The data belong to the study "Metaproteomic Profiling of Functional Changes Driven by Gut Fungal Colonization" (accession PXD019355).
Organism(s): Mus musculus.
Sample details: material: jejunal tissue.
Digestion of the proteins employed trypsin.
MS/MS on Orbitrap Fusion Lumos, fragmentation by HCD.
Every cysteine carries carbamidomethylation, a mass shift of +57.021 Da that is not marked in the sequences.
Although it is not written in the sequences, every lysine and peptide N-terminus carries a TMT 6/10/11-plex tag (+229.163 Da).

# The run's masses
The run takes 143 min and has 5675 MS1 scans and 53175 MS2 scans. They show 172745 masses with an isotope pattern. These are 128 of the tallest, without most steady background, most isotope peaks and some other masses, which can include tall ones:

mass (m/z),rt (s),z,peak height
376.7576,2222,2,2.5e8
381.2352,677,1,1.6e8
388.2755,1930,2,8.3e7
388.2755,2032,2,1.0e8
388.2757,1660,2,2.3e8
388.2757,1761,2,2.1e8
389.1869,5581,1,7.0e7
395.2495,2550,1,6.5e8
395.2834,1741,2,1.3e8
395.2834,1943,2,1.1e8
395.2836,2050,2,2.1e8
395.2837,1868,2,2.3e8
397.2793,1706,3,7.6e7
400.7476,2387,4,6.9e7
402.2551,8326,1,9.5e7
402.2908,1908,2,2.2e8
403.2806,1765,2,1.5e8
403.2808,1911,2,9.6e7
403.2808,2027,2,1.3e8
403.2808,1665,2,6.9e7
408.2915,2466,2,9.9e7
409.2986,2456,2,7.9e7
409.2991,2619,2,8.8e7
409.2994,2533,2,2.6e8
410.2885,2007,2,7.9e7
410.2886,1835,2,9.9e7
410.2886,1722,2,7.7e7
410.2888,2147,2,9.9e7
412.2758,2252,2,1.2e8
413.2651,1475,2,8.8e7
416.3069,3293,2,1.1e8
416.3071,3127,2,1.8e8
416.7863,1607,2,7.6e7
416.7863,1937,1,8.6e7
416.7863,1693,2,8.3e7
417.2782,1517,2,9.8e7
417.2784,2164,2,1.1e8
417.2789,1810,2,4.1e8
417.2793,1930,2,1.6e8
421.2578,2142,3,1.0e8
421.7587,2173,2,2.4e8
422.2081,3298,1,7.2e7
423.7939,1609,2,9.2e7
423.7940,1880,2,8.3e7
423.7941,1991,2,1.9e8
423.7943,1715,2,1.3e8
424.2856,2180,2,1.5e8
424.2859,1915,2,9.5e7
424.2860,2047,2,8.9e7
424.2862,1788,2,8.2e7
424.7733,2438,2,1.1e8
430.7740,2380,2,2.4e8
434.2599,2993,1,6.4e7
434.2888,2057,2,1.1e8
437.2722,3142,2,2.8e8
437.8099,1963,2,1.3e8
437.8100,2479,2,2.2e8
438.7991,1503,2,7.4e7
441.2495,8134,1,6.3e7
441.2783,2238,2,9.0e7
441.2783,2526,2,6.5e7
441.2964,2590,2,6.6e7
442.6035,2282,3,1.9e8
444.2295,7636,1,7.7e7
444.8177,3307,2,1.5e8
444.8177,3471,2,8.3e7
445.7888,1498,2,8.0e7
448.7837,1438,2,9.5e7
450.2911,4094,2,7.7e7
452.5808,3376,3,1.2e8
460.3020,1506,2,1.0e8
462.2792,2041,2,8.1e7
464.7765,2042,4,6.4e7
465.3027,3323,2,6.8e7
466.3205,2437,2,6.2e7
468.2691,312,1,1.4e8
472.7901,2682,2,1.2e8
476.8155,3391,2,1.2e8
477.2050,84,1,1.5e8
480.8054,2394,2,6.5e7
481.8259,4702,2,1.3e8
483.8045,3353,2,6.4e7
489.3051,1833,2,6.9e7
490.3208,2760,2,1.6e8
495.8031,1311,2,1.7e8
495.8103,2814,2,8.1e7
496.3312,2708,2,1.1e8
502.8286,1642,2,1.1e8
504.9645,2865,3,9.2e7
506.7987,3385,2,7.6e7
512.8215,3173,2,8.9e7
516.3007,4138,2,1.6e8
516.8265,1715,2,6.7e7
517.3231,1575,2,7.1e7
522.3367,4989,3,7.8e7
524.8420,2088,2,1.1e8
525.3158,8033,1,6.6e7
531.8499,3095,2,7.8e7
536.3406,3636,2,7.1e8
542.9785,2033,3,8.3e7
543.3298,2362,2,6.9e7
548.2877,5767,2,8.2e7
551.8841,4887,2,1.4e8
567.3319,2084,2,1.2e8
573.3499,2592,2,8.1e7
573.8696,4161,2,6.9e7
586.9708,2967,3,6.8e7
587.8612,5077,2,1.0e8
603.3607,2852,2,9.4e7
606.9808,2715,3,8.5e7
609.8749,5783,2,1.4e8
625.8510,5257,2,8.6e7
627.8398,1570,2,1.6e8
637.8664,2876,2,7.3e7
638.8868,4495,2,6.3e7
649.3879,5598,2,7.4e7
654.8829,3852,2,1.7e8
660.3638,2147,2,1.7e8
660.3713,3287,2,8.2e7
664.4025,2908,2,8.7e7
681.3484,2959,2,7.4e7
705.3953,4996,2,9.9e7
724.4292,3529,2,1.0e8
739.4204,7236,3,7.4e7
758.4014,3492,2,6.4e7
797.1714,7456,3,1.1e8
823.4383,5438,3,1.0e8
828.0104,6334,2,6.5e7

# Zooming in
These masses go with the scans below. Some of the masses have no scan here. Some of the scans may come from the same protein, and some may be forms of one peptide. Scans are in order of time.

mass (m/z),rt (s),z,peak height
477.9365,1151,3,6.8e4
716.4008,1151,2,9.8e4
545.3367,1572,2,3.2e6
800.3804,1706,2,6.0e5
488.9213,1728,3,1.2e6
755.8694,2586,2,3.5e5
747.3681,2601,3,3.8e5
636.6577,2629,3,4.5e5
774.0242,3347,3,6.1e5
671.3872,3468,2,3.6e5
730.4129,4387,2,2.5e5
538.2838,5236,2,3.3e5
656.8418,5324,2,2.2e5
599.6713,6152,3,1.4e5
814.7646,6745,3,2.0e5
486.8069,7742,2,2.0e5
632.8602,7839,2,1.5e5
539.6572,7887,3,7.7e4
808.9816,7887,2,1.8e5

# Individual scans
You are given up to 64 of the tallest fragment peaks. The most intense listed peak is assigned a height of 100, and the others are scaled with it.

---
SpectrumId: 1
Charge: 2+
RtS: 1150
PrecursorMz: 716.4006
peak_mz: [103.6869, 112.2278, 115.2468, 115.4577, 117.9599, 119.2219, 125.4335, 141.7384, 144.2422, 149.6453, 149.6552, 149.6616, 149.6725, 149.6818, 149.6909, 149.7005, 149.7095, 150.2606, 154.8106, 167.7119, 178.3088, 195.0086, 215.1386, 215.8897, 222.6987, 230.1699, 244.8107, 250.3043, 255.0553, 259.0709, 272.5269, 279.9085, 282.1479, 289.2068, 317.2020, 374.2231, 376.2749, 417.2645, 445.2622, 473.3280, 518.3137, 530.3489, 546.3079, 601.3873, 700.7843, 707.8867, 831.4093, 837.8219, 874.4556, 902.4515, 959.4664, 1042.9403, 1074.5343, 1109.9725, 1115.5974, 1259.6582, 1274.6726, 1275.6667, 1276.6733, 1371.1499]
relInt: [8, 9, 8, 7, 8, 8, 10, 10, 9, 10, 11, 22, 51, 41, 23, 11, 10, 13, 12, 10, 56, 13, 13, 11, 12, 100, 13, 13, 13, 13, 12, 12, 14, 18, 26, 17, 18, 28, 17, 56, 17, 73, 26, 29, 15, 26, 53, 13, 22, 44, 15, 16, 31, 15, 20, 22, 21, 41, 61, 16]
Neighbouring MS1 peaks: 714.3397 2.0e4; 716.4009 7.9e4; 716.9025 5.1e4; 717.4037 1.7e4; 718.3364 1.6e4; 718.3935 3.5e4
Top hit: SGATGNNAGPK (99%)
From: Protein NDRG1 (Ndrg1, Q62433)
Annotation: 376.2749 y1; 473.3280 y2; 530.3489 y3; 601.3873 y4; 1115.5974 y10; 317.2020 b1; 374.2231 b2; 445.2622 b3; 546.3079 b4; 831.4093 b7; 902.4515 b8; 959.4664 b9; 289.2068 a1; 417.2645 a3; 518.3137 a4; 874.4556 a8; 707.8867 precursor-NH3++; 230.1699 whole tag

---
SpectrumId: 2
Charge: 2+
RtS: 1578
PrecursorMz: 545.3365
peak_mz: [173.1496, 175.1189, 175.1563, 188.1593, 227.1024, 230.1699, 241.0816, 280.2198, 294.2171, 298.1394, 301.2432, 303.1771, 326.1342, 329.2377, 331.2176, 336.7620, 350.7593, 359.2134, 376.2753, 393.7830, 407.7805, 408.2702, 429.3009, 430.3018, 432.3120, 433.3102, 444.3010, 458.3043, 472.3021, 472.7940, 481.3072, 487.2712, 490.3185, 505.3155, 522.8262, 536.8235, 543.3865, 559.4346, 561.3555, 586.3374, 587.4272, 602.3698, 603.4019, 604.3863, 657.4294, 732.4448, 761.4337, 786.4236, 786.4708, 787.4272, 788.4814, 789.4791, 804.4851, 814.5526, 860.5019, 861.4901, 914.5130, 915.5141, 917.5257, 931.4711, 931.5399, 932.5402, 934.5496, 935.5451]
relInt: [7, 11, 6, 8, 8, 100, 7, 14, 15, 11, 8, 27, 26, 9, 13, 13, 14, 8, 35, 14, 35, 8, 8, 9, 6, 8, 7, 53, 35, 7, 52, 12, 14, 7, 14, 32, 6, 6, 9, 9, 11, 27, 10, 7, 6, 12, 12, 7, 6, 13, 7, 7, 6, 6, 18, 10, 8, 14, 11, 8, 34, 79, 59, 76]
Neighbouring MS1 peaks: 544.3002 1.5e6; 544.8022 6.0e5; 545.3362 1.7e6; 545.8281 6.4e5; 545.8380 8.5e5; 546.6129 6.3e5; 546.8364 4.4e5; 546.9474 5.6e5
Top hit: VAEGGAK (35%)
From: Aldehyde dehydrogenase family 16 member A1 (Aldh16a1, Q571I9), if the peptide is right
Annotation: 376.2753 y1; 561.3555 y4; 761.4337 y6; 329.2377 b1; 586.3374 b4; 429.3009 y2-H2O; 301.2432 a1; 536.8235 precursor-NH3++; 230.1699 whole tag

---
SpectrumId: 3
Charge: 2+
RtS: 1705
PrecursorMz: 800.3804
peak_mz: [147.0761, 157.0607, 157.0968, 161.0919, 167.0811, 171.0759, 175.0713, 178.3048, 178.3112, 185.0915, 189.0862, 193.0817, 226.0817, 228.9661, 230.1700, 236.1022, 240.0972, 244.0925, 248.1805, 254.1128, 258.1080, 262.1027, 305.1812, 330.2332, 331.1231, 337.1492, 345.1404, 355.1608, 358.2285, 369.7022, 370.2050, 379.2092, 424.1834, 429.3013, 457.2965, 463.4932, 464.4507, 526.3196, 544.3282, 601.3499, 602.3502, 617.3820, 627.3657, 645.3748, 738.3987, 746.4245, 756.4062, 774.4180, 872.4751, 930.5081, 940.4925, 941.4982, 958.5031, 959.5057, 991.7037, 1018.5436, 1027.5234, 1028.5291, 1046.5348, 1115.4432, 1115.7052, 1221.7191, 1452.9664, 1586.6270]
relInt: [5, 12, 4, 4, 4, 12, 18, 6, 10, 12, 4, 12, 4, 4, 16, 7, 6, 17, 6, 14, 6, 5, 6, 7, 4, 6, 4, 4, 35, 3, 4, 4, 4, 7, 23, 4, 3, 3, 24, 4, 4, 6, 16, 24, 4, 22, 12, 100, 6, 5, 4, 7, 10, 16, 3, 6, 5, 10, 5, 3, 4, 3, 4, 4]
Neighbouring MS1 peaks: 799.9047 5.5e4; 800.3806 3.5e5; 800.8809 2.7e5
Top hit: QVSTEPSSTSSSSS (99%)
From: Na(+)/H(+) exchange regulatory cofactor NHE-RF1 (Nherf1, P70441)
Annotation: 193.0817 y2; 358.2285 b1; 457.2965 b2; 544.3282 b3; 645.3748 b4; 774.4180 b5; 958.5031 b7; 175.0713 y2-H2O; 262.1027 y3-H2O; 526.3196 b3-H2O; 627.3657 b4-H2O; 756.4062 b5-H2O; 940.4925 b7-H2O; 1027.5234 b8-H2O; 330.2332 a1; 429.3013 a2; 617.3820 a4; 746.4245 a5; 930.5081 a7; 157.0968 int PS-CO; 161.0919 int ST-CO; 167.0811 int PS-H2O; 171.0759 int ST-H2O; 185.0915 int PS; 189.0862 int ST; 230.1700 whole tag

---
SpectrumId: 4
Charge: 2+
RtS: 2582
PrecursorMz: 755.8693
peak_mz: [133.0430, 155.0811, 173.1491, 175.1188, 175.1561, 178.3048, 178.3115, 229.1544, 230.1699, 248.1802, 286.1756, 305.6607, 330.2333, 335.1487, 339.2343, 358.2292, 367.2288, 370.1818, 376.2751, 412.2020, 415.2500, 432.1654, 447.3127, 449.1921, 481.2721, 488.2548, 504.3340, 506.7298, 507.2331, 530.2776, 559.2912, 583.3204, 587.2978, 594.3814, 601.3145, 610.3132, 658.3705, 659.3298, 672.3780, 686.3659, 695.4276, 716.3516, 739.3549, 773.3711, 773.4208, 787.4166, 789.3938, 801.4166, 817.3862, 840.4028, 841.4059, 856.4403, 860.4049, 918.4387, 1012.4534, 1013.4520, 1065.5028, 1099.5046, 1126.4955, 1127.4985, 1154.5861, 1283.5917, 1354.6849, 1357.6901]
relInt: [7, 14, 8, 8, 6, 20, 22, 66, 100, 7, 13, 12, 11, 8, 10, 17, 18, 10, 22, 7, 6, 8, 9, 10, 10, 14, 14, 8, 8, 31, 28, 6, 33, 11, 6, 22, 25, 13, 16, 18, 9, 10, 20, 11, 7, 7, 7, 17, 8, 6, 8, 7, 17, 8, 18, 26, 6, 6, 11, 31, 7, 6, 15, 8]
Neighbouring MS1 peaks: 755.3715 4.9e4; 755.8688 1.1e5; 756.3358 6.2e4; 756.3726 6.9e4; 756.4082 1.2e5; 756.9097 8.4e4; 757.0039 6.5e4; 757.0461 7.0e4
Top hit: HNEETGDNVGPL (99%)
From: CDGSH iron-sulfur domain-containing protein 1 (Cisd1, Q91WS0)
Annotation: 229.1544 y2; 286.1756 y3; 367.2288 b1; 481.2721 b2; 610.3132 b3; 739.3549 b4; 840.4028 b5; 1012.4534 b7; 506.7298 b7++; 1126.4955 b8; 339.2343 a1; 230.1699 whole tag; 507.2331 b7++ M+1

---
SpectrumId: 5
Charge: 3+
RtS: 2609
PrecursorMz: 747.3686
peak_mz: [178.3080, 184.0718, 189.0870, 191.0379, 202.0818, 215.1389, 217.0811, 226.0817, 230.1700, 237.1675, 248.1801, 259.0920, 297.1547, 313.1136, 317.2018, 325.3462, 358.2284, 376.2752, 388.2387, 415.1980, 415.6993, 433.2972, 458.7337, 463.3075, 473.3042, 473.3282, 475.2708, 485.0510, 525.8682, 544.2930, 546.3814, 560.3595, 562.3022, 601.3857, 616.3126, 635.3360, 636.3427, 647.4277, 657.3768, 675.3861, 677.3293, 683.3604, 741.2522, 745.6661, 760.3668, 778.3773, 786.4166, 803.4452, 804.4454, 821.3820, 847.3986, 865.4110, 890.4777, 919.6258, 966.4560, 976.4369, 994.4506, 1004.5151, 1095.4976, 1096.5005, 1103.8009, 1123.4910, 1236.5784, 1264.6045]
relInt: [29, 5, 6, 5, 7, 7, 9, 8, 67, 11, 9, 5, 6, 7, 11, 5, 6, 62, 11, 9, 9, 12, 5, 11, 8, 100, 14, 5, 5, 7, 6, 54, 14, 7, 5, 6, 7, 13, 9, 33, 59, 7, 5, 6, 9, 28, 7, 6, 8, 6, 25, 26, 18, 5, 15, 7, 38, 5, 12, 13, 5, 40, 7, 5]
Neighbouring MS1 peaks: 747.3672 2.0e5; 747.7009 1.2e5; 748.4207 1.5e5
Top hit: SASSDTSEELNSQDSPK (99%)
From: Na(+)/H(+) exchange regulatory cofactor NHE-RF1 (Nherf1, P70441)
Annotation: 376.2752 y1; 473.3282 y2; 237.1675 y2++; 560.3595 y3; 675.3861 y4; 803.4452 y5; 890.4777 y6; 1004.5151 y7; 317.2018 b1; 388.2387 b2; 475.2708 b3; 562.3022 b4; 677.3293 b5; 778.3773 b6; 865.4110 b7; 994.4506 b8; 1123.4910 b9; 1236.5784 b10; 657.3768 y4-H2O; 786.4166 y5-NH3; 544.2930 b4-H2O; 760.3668 b6-H2O; 847.3986 b7-H2O; 976.4369 b8-H2O; 966.4560 a8; 1095.4976 a9; 184.0718 int NS-H2O; 189.0870 int TS; 202.0818 int NS; 217.0811 int DT; 259.0920 int EE; 230.1700 whole tag; 1096.5005 a9 M+1

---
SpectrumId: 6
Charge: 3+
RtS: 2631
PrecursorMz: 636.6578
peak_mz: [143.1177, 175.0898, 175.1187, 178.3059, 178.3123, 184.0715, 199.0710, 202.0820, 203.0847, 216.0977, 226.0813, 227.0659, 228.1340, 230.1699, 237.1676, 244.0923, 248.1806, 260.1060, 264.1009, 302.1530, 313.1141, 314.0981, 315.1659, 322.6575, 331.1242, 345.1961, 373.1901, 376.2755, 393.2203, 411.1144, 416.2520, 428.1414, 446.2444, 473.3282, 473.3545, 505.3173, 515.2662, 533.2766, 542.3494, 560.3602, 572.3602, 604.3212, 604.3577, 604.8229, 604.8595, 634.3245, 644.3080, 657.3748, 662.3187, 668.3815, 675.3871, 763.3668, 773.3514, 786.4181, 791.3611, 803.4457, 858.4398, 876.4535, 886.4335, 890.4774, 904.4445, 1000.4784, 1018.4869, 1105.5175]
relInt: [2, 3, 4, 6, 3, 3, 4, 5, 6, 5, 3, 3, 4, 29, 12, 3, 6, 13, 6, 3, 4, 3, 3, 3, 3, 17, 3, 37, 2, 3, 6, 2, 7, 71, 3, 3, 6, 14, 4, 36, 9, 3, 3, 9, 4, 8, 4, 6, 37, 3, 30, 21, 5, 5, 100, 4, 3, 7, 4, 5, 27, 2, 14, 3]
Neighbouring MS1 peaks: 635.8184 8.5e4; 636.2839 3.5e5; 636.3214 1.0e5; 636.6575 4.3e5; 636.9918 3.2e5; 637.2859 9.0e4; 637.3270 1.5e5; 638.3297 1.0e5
Compared with scan 5, this peptide measures about 332.13 Da lighter. Shared peaks include scan 5's y1, y2, y2++, y3, y4, y5 and y6. Moved by the same mass: scan 5's b5 to 345.1961 (b1 here), b6 to 446.2444 (b2 here), b7 to 533.2766 (b3 here), b8 to 662.3187 (b4 here), b9 to 791.3611 (b5 here).
Top hit: DTSEELNSQDSPK (99%)
From: Na(+)/H(+) exchange regulatory cofactor NHE-RF1 (Nherf1, P70441)
Annotation: 376.2755 y1; 473.3282 y2; 237.1676 y2++; 560.3602 y3; 675.3871 y4; 803.4457 y5; 890.4774 y6; 345.1961 b1; 446.2444 b2; 533.2766 b3; 662.3187 b4; 791.3611 b5; 904.4445 b6; 1018.4869 b7; 1105.5175 b8; 542.3494 y3-H2O; 657.3748 y4-H2O; 786.4181 y5-NH3; 393.2203 y5-H2O++; 515.2662 b3-H2O; 644.3080 b4-H2O; 773.3514 b5-H2O; 886.4335 b6-H2O; 1000.4784 b7-H2O; 634.3245 a4; 763.3668 a5; 876.4535 a6; 184.0715 int NS-H2O; 202.0820 int NS; 216.0977 int SQ; 228.1340 int LN; 244.0923 int QD; 313.1141 int SQD-H2O; 315.1659 int LNS; 331.1242 int SQD; 230.1699 whole tag

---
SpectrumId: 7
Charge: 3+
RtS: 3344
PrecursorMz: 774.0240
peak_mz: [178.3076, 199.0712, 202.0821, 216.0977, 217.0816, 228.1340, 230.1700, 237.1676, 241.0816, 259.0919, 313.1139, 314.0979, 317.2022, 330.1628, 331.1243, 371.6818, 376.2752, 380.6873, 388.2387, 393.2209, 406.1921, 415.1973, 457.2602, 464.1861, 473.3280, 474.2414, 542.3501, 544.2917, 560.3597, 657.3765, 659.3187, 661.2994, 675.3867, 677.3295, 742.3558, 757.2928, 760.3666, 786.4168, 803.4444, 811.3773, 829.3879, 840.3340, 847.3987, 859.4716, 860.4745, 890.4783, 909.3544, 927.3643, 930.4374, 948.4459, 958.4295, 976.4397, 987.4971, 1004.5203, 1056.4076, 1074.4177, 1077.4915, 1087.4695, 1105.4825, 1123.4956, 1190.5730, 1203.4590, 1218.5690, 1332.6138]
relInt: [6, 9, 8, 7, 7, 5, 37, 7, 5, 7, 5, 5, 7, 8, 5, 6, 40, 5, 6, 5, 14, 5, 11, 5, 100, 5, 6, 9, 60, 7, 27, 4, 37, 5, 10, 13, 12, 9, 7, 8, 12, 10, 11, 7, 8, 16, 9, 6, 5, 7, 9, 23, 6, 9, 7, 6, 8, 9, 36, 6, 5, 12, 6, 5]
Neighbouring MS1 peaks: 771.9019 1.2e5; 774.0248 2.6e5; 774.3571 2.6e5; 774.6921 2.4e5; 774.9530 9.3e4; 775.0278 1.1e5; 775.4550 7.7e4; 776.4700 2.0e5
Against scan 5, the neutral mass is about 79.97 Da heavier. The peaks in common include that scan's y1, y2, y2++, y3, y4, y5, y6 and y7. Moved by the same mass: scan 5's b5 to 757.2928, b8 to 1074.4177, b9 to 1203.4590.
Top hit: SAS(+79.97)SDTSEELNSQDSPK (75%); else SASS(+79.97)DTSEELNSQDSPK (20%)
The fragments leave the site open.
From: Na(+)/H(+) exchange regulatory cofactor NHE-RF1 (Nherf1, P70441)
Annotation for the leading candidate: 376.2752 y1; 473.3280 y2; 237.1676 y2++; 560.3597 y3; 675.3867 y4; 803.4444 y5; 890.4783 y6; 1004.5203 y7; 317.2022 b1; 388.2387 b2; 757.2928 b5; 1074.4177 b8; 1203.4590 b9; 542.3501 y3-H2O; 657.3765 y4-H2O; 786.4168 y5-NH3; 393.2209 y5-H2O++; 987.4971 y7-NH3; 457.2602 b3-H3PO4; 544.2917 b4-H3PO4; 659.3187 b5-H3PO4; 760.3666 b6-H3PO4; 840.3340 b6-H2O; 847.3987 b7-H3PO4; 927.3643 b7-H2O; 976.4397 b8-H3PO4; 1056.4076 b8-H2O; 1105.4825 b9-H3PO4; 1218.5690 b10-H3PO4; 1332.6138 b11-H3PO4; 199.0712 int DT-H2O; 202.0821 int NS; 216.0977 int SQ; 217.0816 int DT; 228.1340 int LN; 241.0816 int EE-H2O; 259.0919 int EE; 313.1139 int SQD-H2O; 331.1243 int SQD; 230.1700 whole tag

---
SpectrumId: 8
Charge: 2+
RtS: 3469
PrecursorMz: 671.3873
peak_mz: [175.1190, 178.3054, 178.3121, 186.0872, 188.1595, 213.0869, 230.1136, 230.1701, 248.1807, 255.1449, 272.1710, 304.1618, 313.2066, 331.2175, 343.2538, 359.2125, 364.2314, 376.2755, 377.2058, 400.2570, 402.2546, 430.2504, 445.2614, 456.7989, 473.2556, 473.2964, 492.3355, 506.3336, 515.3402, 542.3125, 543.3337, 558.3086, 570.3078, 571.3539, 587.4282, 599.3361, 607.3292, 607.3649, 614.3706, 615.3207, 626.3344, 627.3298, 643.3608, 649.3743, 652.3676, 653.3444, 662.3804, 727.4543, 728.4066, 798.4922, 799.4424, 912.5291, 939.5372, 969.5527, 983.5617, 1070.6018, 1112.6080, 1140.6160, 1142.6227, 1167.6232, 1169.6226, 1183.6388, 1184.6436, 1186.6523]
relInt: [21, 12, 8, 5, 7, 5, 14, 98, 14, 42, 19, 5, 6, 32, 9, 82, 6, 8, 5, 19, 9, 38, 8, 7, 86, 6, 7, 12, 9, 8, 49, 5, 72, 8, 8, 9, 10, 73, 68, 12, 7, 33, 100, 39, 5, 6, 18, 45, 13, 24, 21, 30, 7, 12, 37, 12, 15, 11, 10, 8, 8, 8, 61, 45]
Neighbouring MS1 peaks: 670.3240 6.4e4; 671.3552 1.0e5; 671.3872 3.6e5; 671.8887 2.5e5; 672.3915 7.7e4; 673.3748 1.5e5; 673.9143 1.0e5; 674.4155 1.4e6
Top hit: EALALANGTPR (99%)
From: Aldehyde dehydrogenase family 16 member A1 (Aldh16a1, Q571I9)
Annotation: 175.1190 y1; 272.1710 y2; 615.3207 y6; 728.4066 y7; 799.4424 y8; 983.5617 y10; 359.2125 b1; 430.2504 b2; 543.3337 b3; 614.3706 b4; 727.4543 b5; 798.4922 b6; 912.5291 b7; 969.5527 b8; 1070.6018 b9; 255.1449 y2-NH3; 331.2175 a1; 402.2546 a2; 515.3402 a3; 662.3804 precursor-H2O++; 230.1701 whole tag

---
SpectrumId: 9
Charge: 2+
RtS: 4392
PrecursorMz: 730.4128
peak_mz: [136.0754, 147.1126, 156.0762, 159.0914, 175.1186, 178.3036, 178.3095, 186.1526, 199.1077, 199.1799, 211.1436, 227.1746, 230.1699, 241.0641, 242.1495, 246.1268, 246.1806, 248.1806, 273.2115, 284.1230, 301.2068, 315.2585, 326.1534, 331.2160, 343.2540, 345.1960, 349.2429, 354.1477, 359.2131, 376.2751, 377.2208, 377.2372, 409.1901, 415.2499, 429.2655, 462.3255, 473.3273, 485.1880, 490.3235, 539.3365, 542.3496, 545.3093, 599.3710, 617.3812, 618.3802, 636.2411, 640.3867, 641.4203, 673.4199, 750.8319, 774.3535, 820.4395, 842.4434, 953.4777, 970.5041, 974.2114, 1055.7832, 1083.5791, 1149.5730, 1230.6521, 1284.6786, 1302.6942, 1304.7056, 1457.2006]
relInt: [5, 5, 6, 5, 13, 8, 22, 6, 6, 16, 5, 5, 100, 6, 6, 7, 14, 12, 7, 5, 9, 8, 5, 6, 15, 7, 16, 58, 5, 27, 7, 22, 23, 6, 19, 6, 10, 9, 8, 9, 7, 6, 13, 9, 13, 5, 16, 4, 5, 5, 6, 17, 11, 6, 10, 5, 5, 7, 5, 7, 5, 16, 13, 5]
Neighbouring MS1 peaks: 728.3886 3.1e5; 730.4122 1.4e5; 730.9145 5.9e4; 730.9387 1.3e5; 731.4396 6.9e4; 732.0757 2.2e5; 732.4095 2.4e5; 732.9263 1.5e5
Top hit: FLQSDTYK (99%)
From: Carotenoid-cleaving dioxygenase, mitochondrial (Bco2, Q99NF1)
Annotation: 376.2751 y1; 539.3365 y2; 640.3867 y3; 842.4434 y5; 970.5041 y6; 1083.5791 y7; 377.2372 b1; 490.3235 b2; 618.3802 b3; 820.4395 b5; 953.4777 y6-NH3; 349.2429 a1; 462.3255 a2; 136.0754 Y immonium; 230.1699 whole tag

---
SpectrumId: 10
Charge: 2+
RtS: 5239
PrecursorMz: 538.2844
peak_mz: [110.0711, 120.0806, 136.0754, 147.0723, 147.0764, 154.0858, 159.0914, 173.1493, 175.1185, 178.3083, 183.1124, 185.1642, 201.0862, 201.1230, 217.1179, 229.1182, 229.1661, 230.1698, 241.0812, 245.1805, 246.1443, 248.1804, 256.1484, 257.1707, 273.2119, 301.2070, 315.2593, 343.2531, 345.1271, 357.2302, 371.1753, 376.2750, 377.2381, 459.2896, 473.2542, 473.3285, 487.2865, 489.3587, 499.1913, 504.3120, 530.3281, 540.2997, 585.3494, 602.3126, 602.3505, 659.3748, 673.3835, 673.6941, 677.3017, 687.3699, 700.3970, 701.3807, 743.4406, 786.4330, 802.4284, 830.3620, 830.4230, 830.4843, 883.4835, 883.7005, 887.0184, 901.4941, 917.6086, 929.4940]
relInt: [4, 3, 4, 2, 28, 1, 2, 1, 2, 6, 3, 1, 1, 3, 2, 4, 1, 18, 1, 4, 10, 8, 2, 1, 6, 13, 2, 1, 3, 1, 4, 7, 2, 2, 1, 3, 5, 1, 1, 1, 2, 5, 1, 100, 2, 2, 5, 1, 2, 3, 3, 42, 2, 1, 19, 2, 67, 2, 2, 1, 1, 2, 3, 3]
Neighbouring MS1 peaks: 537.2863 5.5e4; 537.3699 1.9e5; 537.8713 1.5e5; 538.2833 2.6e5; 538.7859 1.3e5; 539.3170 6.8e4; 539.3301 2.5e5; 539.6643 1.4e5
Top hit: AWDVEVQ (98%)
From: Aldehyde dehydrogenase family 16 member A1 (Aldh16a1, Q571I9)
Annotation: 147.0764 y1; 246.1443 y2; 301.2070 b1; 487.2865 b2; 602.3126 b3; 701.3807 b4; 830.4230 b5; 929.4940 b6; 229.1182 y2-NH3; 273.2119 a1; 459.2896 a2; 673.3835 a4; 802.4284 a5; 901.4941 a6; 159.0914 W immonium; 230.1698 whole tag

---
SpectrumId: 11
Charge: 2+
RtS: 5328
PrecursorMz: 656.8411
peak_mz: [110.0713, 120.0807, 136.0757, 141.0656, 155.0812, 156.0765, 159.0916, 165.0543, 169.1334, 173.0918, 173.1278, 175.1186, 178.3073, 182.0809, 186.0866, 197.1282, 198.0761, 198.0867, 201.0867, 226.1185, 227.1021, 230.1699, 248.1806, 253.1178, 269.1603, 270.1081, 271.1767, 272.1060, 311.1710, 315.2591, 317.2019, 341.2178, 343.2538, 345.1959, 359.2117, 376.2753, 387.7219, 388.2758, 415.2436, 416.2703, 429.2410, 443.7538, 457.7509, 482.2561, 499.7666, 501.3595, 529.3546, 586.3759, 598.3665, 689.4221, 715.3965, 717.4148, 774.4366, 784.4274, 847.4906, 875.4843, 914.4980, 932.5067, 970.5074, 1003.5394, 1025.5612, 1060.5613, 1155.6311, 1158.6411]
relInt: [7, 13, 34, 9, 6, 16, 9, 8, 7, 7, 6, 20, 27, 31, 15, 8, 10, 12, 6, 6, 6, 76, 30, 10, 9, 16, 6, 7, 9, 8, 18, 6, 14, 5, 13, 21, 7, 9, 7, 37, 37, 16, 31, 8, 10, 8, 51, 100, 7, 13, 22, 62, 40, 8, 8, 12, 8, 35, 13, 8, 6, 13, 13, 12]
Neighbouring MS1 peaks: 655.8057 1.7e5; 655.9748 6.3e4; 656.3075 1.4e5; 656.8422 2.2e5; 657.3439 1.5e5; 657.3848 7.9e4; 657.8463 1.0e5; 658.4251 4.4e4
Top hit: SVIGMGTGAGAY (99%)
From: Protein NDRG1 (Ndrg1, Q62433)
Annotation: 182.0809 y1; 253.1178 y2; 317.2019 b1; 416.2703 b2; 529.3546 b3; 586.3759 b4; 717.4148 b5; 774.4366 b6; 875.4843 b7; 932.5067 b8; 1003.5394 b9; 1060.5613 b10; 914.4980 b8-H2O; 388.2758 a2; 501.3595 a3; 689.4221 a5; 847.4906 a7; 186.0866 int GAG; 136.0757 Y immonium; 230.1699 whole tag

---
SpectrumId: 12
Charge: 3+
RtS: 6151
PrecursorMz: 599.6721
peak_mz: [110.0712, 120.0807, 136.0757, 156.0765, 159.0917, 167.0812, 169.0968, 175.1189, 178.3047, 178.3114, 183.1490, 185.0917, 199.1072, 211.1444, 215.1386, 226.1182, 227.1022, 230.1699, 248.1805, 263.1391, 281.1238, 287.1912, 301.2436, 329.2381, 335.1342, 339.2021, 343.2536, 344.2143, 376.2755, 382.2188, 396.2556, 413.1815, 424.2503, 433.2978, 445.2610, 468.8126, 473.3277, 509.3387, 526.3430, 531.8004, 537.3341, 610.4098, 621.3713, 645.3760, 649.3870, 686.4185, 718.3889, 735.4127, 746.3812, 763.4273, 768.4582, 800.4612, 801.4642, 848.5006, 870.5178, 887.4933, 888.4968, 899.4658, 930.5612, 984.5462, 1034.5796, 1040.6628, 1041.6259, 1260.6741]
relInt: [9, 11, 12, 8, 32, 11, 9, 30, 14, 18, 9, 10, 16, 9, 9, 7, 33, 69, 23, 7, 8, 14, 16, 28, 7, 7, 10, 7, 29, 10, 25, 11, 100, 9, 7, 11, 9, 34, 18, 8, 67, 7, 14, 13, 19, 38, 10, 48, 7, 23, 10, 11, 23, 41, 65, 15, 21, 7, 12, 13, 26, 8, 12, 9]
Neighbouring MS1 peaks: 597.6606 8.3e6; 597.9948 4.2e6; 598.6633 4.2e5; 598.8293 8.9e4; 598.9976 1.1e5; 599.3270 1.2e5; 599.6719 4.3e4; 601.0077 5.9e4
Top hit: GHIPEWLNGYLLR (99%)
From: Carotenoid-cleaving dioxygenase, mitochondrial (Bco2, Q99NF1)
Annotation: 175.1189 y1; 621.3713 y5; 735.4127 y6; 848.5006 y7; 1034.5796 y8; 1260.6741 y10; 287.1912 b1; 424.2503 b2; 537.3341 b3; 763.4273 b5; 382.2188 b5++; 531.8004 b7++; 718.3889 y6-NH3; 396.2556 a2; 509.3387 a3; 183.1490 int IP-CO; 199.1072 int PE-CO; 211.1444 int IP; 227.1022 int PE; 335.1342 int NGY; 413.1815 int PEW; 110.0712 H immonium; 136.0757 Y immonium; 159.0917 W immonium; 230.1699 whole tag

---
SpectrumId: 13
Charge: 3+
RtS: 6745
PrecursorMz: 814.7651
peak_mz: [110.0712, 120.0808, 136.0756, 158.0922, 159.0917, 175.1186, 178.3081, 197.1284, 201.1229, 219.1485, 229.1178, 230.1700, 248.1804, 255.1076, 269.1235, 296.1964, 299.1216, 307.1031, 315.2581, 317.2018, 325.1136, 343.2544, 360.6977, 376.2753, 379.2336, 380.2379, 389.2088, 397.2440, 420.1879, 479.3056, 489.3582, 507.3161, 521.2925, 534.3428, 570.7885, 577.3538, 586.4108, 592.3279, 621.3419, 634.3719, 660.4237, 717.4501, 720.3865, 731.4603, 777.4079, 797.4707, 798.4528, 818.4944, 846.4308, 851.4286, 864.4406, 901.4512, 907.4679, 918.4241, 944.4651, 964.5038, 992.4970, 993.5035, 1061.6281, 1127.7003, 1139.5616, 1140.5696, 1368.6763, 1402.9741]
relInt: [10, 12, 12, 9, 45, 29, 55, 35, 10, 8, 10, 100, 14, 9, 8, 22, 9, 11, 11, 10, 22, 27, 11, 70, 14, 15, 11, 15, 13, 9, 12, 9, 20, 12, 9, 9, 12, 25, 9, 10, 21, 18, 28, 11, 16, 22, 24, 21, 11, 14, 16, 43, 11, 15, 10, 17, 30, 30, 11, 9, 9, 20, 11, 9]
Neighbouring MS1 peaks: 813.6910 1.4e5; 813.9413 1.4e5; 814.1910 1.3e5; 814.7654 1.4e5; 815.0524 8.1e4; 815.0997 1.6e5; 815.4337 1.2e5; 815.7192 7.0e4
Top hit: FGSAQGSQFVEWASAGNLK (99%)
From: Aldehyde dehydrogenase family 16 member A1 (Aldh16a1, Q571I9)
Annotation: 376.2753 y1; 489.3582 y2; 660.4237 y4; 731.4603 y5; 818.4944 y6; 521.2925 b3; 592.3279 b4; 720.3865 b5; 777.4079 b6; 864.4406 b7; 992.4970 b8; 1139.5616 b9; 846.4308 b7-H2O; 964.5038 a8; 420.1879 int GSQF; 120.0808 F immonium; 159.0917 W immonium; 230.1700 whole tag; 993.5035 b8 M+1

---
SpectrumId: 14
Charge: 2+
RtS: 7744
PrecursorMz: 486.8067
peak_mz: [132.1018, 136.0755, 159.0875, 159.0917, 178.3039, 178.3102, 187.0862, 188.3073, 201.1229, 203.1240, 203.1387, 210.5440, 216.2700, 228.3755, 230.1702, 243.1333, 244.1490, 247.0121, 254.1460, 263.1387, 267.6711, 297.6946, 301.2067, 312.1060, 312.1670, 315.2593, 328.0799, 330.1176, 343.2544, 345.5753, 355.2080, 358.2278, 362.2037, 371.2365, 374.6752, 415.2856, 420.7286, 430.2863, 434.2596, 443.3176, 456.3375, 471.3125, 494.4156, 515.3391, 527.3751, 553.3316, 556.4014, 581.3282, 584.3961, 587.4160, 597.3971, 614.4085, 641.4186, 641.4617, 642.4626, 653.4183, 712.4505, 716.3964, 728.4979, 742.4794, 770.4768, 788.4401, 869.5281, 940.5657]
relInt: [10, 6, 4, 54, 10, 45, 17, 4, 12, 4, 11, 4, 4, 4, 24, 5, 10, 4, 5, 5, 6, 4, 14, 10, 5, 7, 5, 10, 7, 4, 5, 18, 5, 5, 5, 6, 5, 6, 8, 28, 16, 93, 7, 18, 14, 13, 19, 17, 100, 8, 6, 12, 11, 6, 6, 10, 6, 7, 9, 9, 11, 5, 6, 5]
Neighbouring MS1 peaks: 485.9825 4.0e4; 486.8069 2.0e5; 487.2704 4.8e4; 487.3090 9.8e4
Top hit: AGLLWAL (98%)
From: Aldehyde dehydrogenase family 16 member A1 (Aldh16a1, Q571I9)
Annotation: 132.1018 y1; 203.1387 y2; 301.2067 b1; 358.2278 b2; 471.3125 b3; 584.3961 b4; 770.4768 b5; 443.3176 a3; 556.4014 a4; 742.4794 a5; 159.0917 W immonium; 230.1702 whole tag

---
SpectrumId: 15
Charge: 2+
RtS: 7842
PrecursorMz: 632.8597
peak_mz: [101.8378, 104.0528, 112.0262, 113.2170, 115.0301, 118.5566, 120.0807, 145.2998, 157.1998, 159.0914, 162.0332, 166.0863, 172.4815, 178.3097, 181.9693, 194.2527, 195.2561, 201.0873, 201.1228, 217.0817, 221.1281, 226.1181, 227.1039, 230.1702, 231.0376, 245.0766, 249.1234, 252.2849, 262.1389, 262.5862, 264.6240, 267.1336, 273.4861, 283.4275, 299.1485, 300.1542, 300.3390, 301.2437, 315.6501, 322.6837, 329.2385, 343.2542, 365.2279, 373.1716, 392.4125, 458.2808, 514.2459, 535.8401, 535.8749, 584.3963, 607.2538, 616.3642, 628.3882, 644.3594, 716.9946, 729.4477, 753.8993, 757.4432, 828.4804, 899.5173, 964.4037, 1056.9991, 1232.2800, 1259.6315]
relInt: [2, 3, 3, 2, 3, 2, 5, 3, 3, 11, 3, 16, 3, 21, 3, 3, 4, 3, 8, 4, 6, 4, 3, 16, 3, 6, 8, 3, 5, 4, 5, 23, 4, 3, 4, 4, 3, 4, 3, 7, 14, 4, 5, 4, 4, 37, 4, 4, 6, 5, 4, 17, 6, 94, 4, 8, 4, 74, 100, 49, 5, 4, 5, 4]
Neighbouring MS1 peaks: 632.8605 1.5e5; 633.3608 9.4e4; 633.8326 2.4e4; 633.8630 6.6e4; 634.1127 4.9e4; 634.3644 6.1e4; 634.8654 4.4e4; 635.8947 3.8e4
Top hit: VEWIAAVTF (99%)
From: CDGSH iron-sulfur domain-containing protein 1 (Cisd1, Q91WS0)
Annotation: 166.0863 y1; 267.1336 y2; 329.2385 b1; 458.2808 b2; 644.3594 b3; 757.4432 b4; 828.4804 b5; 899.5173 b6; 249.1234 y2-H2O; 301.2437 a1; 616.3642 a3; 729.4477 a4; 201.1228 int VT; 120.0807 F immonium; 159.0914 W immonium; 230.1702 whole tag

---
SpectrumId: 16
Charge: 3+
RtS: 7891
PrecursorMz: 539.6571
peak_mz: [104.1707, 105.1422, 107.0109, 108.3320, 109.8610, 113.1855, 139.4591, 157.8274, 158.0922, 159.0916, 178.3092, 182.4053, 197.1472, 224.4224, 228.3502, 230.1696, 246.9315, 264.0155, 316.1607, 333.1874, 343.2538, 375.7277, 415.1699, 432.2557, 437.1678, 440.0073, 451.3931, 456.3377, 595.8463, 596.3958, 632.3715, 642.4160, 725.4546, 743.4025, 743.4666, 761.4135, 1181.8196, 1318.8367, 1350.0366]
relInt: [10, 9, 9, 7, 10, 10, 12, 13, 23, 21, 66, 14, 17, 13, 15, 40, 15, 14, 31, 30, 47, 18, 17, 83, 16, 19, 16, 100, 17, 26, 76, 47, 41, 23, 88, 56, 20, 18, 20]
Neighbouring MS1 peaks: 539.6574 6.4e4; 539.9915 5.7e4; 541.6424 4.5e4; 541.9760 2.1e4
Top hit: LLWTLESLVTGR (99%)
From: Aldehyde dehydrogenase family 16 member A1 (Aldh16a1, Q571I9)
Annotation: 333.1874 y3; 432.2557 y4; 632.3715 y6; 761.4135 y7; 343.2538 b1; 456.3377 b2; 642.4160 b3; 743.4666 b4; 158.0922 y1-NH3; 316.1607 y3-NH3; 743.4025 y7-H2O; 725.4546 b4-H2O; 159.0916 W immonium; 230.1696 whole tag

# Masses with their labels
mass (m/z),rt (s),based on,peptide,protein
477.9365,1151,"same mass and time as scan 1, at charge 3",SGATGNNAGPK,Ndrg1
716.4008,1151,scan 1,SGATGNNAGPK,Ndrg1
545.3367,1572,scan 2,VAEGGAK (only a guess),"Aldh16a1, if the peptide is right"
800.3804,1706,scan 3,QVSTEPSSTSSSSS,Nherf1
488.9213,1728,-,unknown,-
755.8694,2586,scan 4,HNEETGDNVGPL,Cisd1
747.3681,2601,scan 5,SASSDTSEELNSQDSPK,Nherf1
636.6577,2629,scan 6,DTSEELNSQDSPK,Nherf1
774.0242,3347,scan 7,SAS(+79.97)SDTSEELNSQDSPK (site uncertain),Nherf1
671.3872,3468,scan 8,EALALANGTPR,Aldh16a1
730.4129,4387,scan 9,FLQSDTYK,Bco2
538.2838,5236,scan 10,AWDVEVQ,Aldh16a1
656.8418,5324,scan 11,SVIGMGTGAGAY,Ndrg1
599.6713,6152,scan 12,GHIPEWLNGYLLR,Bco2
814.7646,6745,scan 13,FGSAQGSQFVEWASAGNLK,Aldh16a1
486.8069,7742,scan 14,AGLLWAL,Aldh16a1
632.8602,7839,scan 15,VEWIAAVTF,Cisd1
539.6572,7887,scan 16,LLWTLESLVTGR,Aldh16a1
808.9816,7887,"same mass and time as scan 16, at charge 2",LLWTLESLVTGR,Aldh16a1

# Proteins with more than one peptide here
- Scans 1 and 11: 2 peptides of Protein NDRG1 (Ndrg1, Q62433). These scans cover residues 133-144 and 378-388 of its 394 residues.
- Scans 3, 5, 6 and 7: 3 peptides of Na(+)/H(+) exchange regulatory cofactor NHE-RF1 (Nherf1, P70441). These scans cover residues 283-299 and 301-314 of its 355 residues.
- Scans 4 and 15: 2 peptides of CDGSH iron-sulfur domain-containing protein 1 (Cisd1, Q91WS0). These scans cover residues 11-19 and 90-101 of its 108 residues.
- Scans 8, 10, 13, 14 and 16: 5 peptides of Aldehyde dehydrogenase family 16 member A1 (Aldh16a1, Q571I9). These scans cover residues 118-129, 414-424, 589-595, 745-763 and 774-780 of its 802 residues. Scan 2 may belong here too.
- Scans 9 and 12: 2 peptides of Carotenoid-cleaving dioxygenase, mitochondrial (Bco2, Q99NF1). These scans cover residues 31-43 and 82-89 of its 532 residues.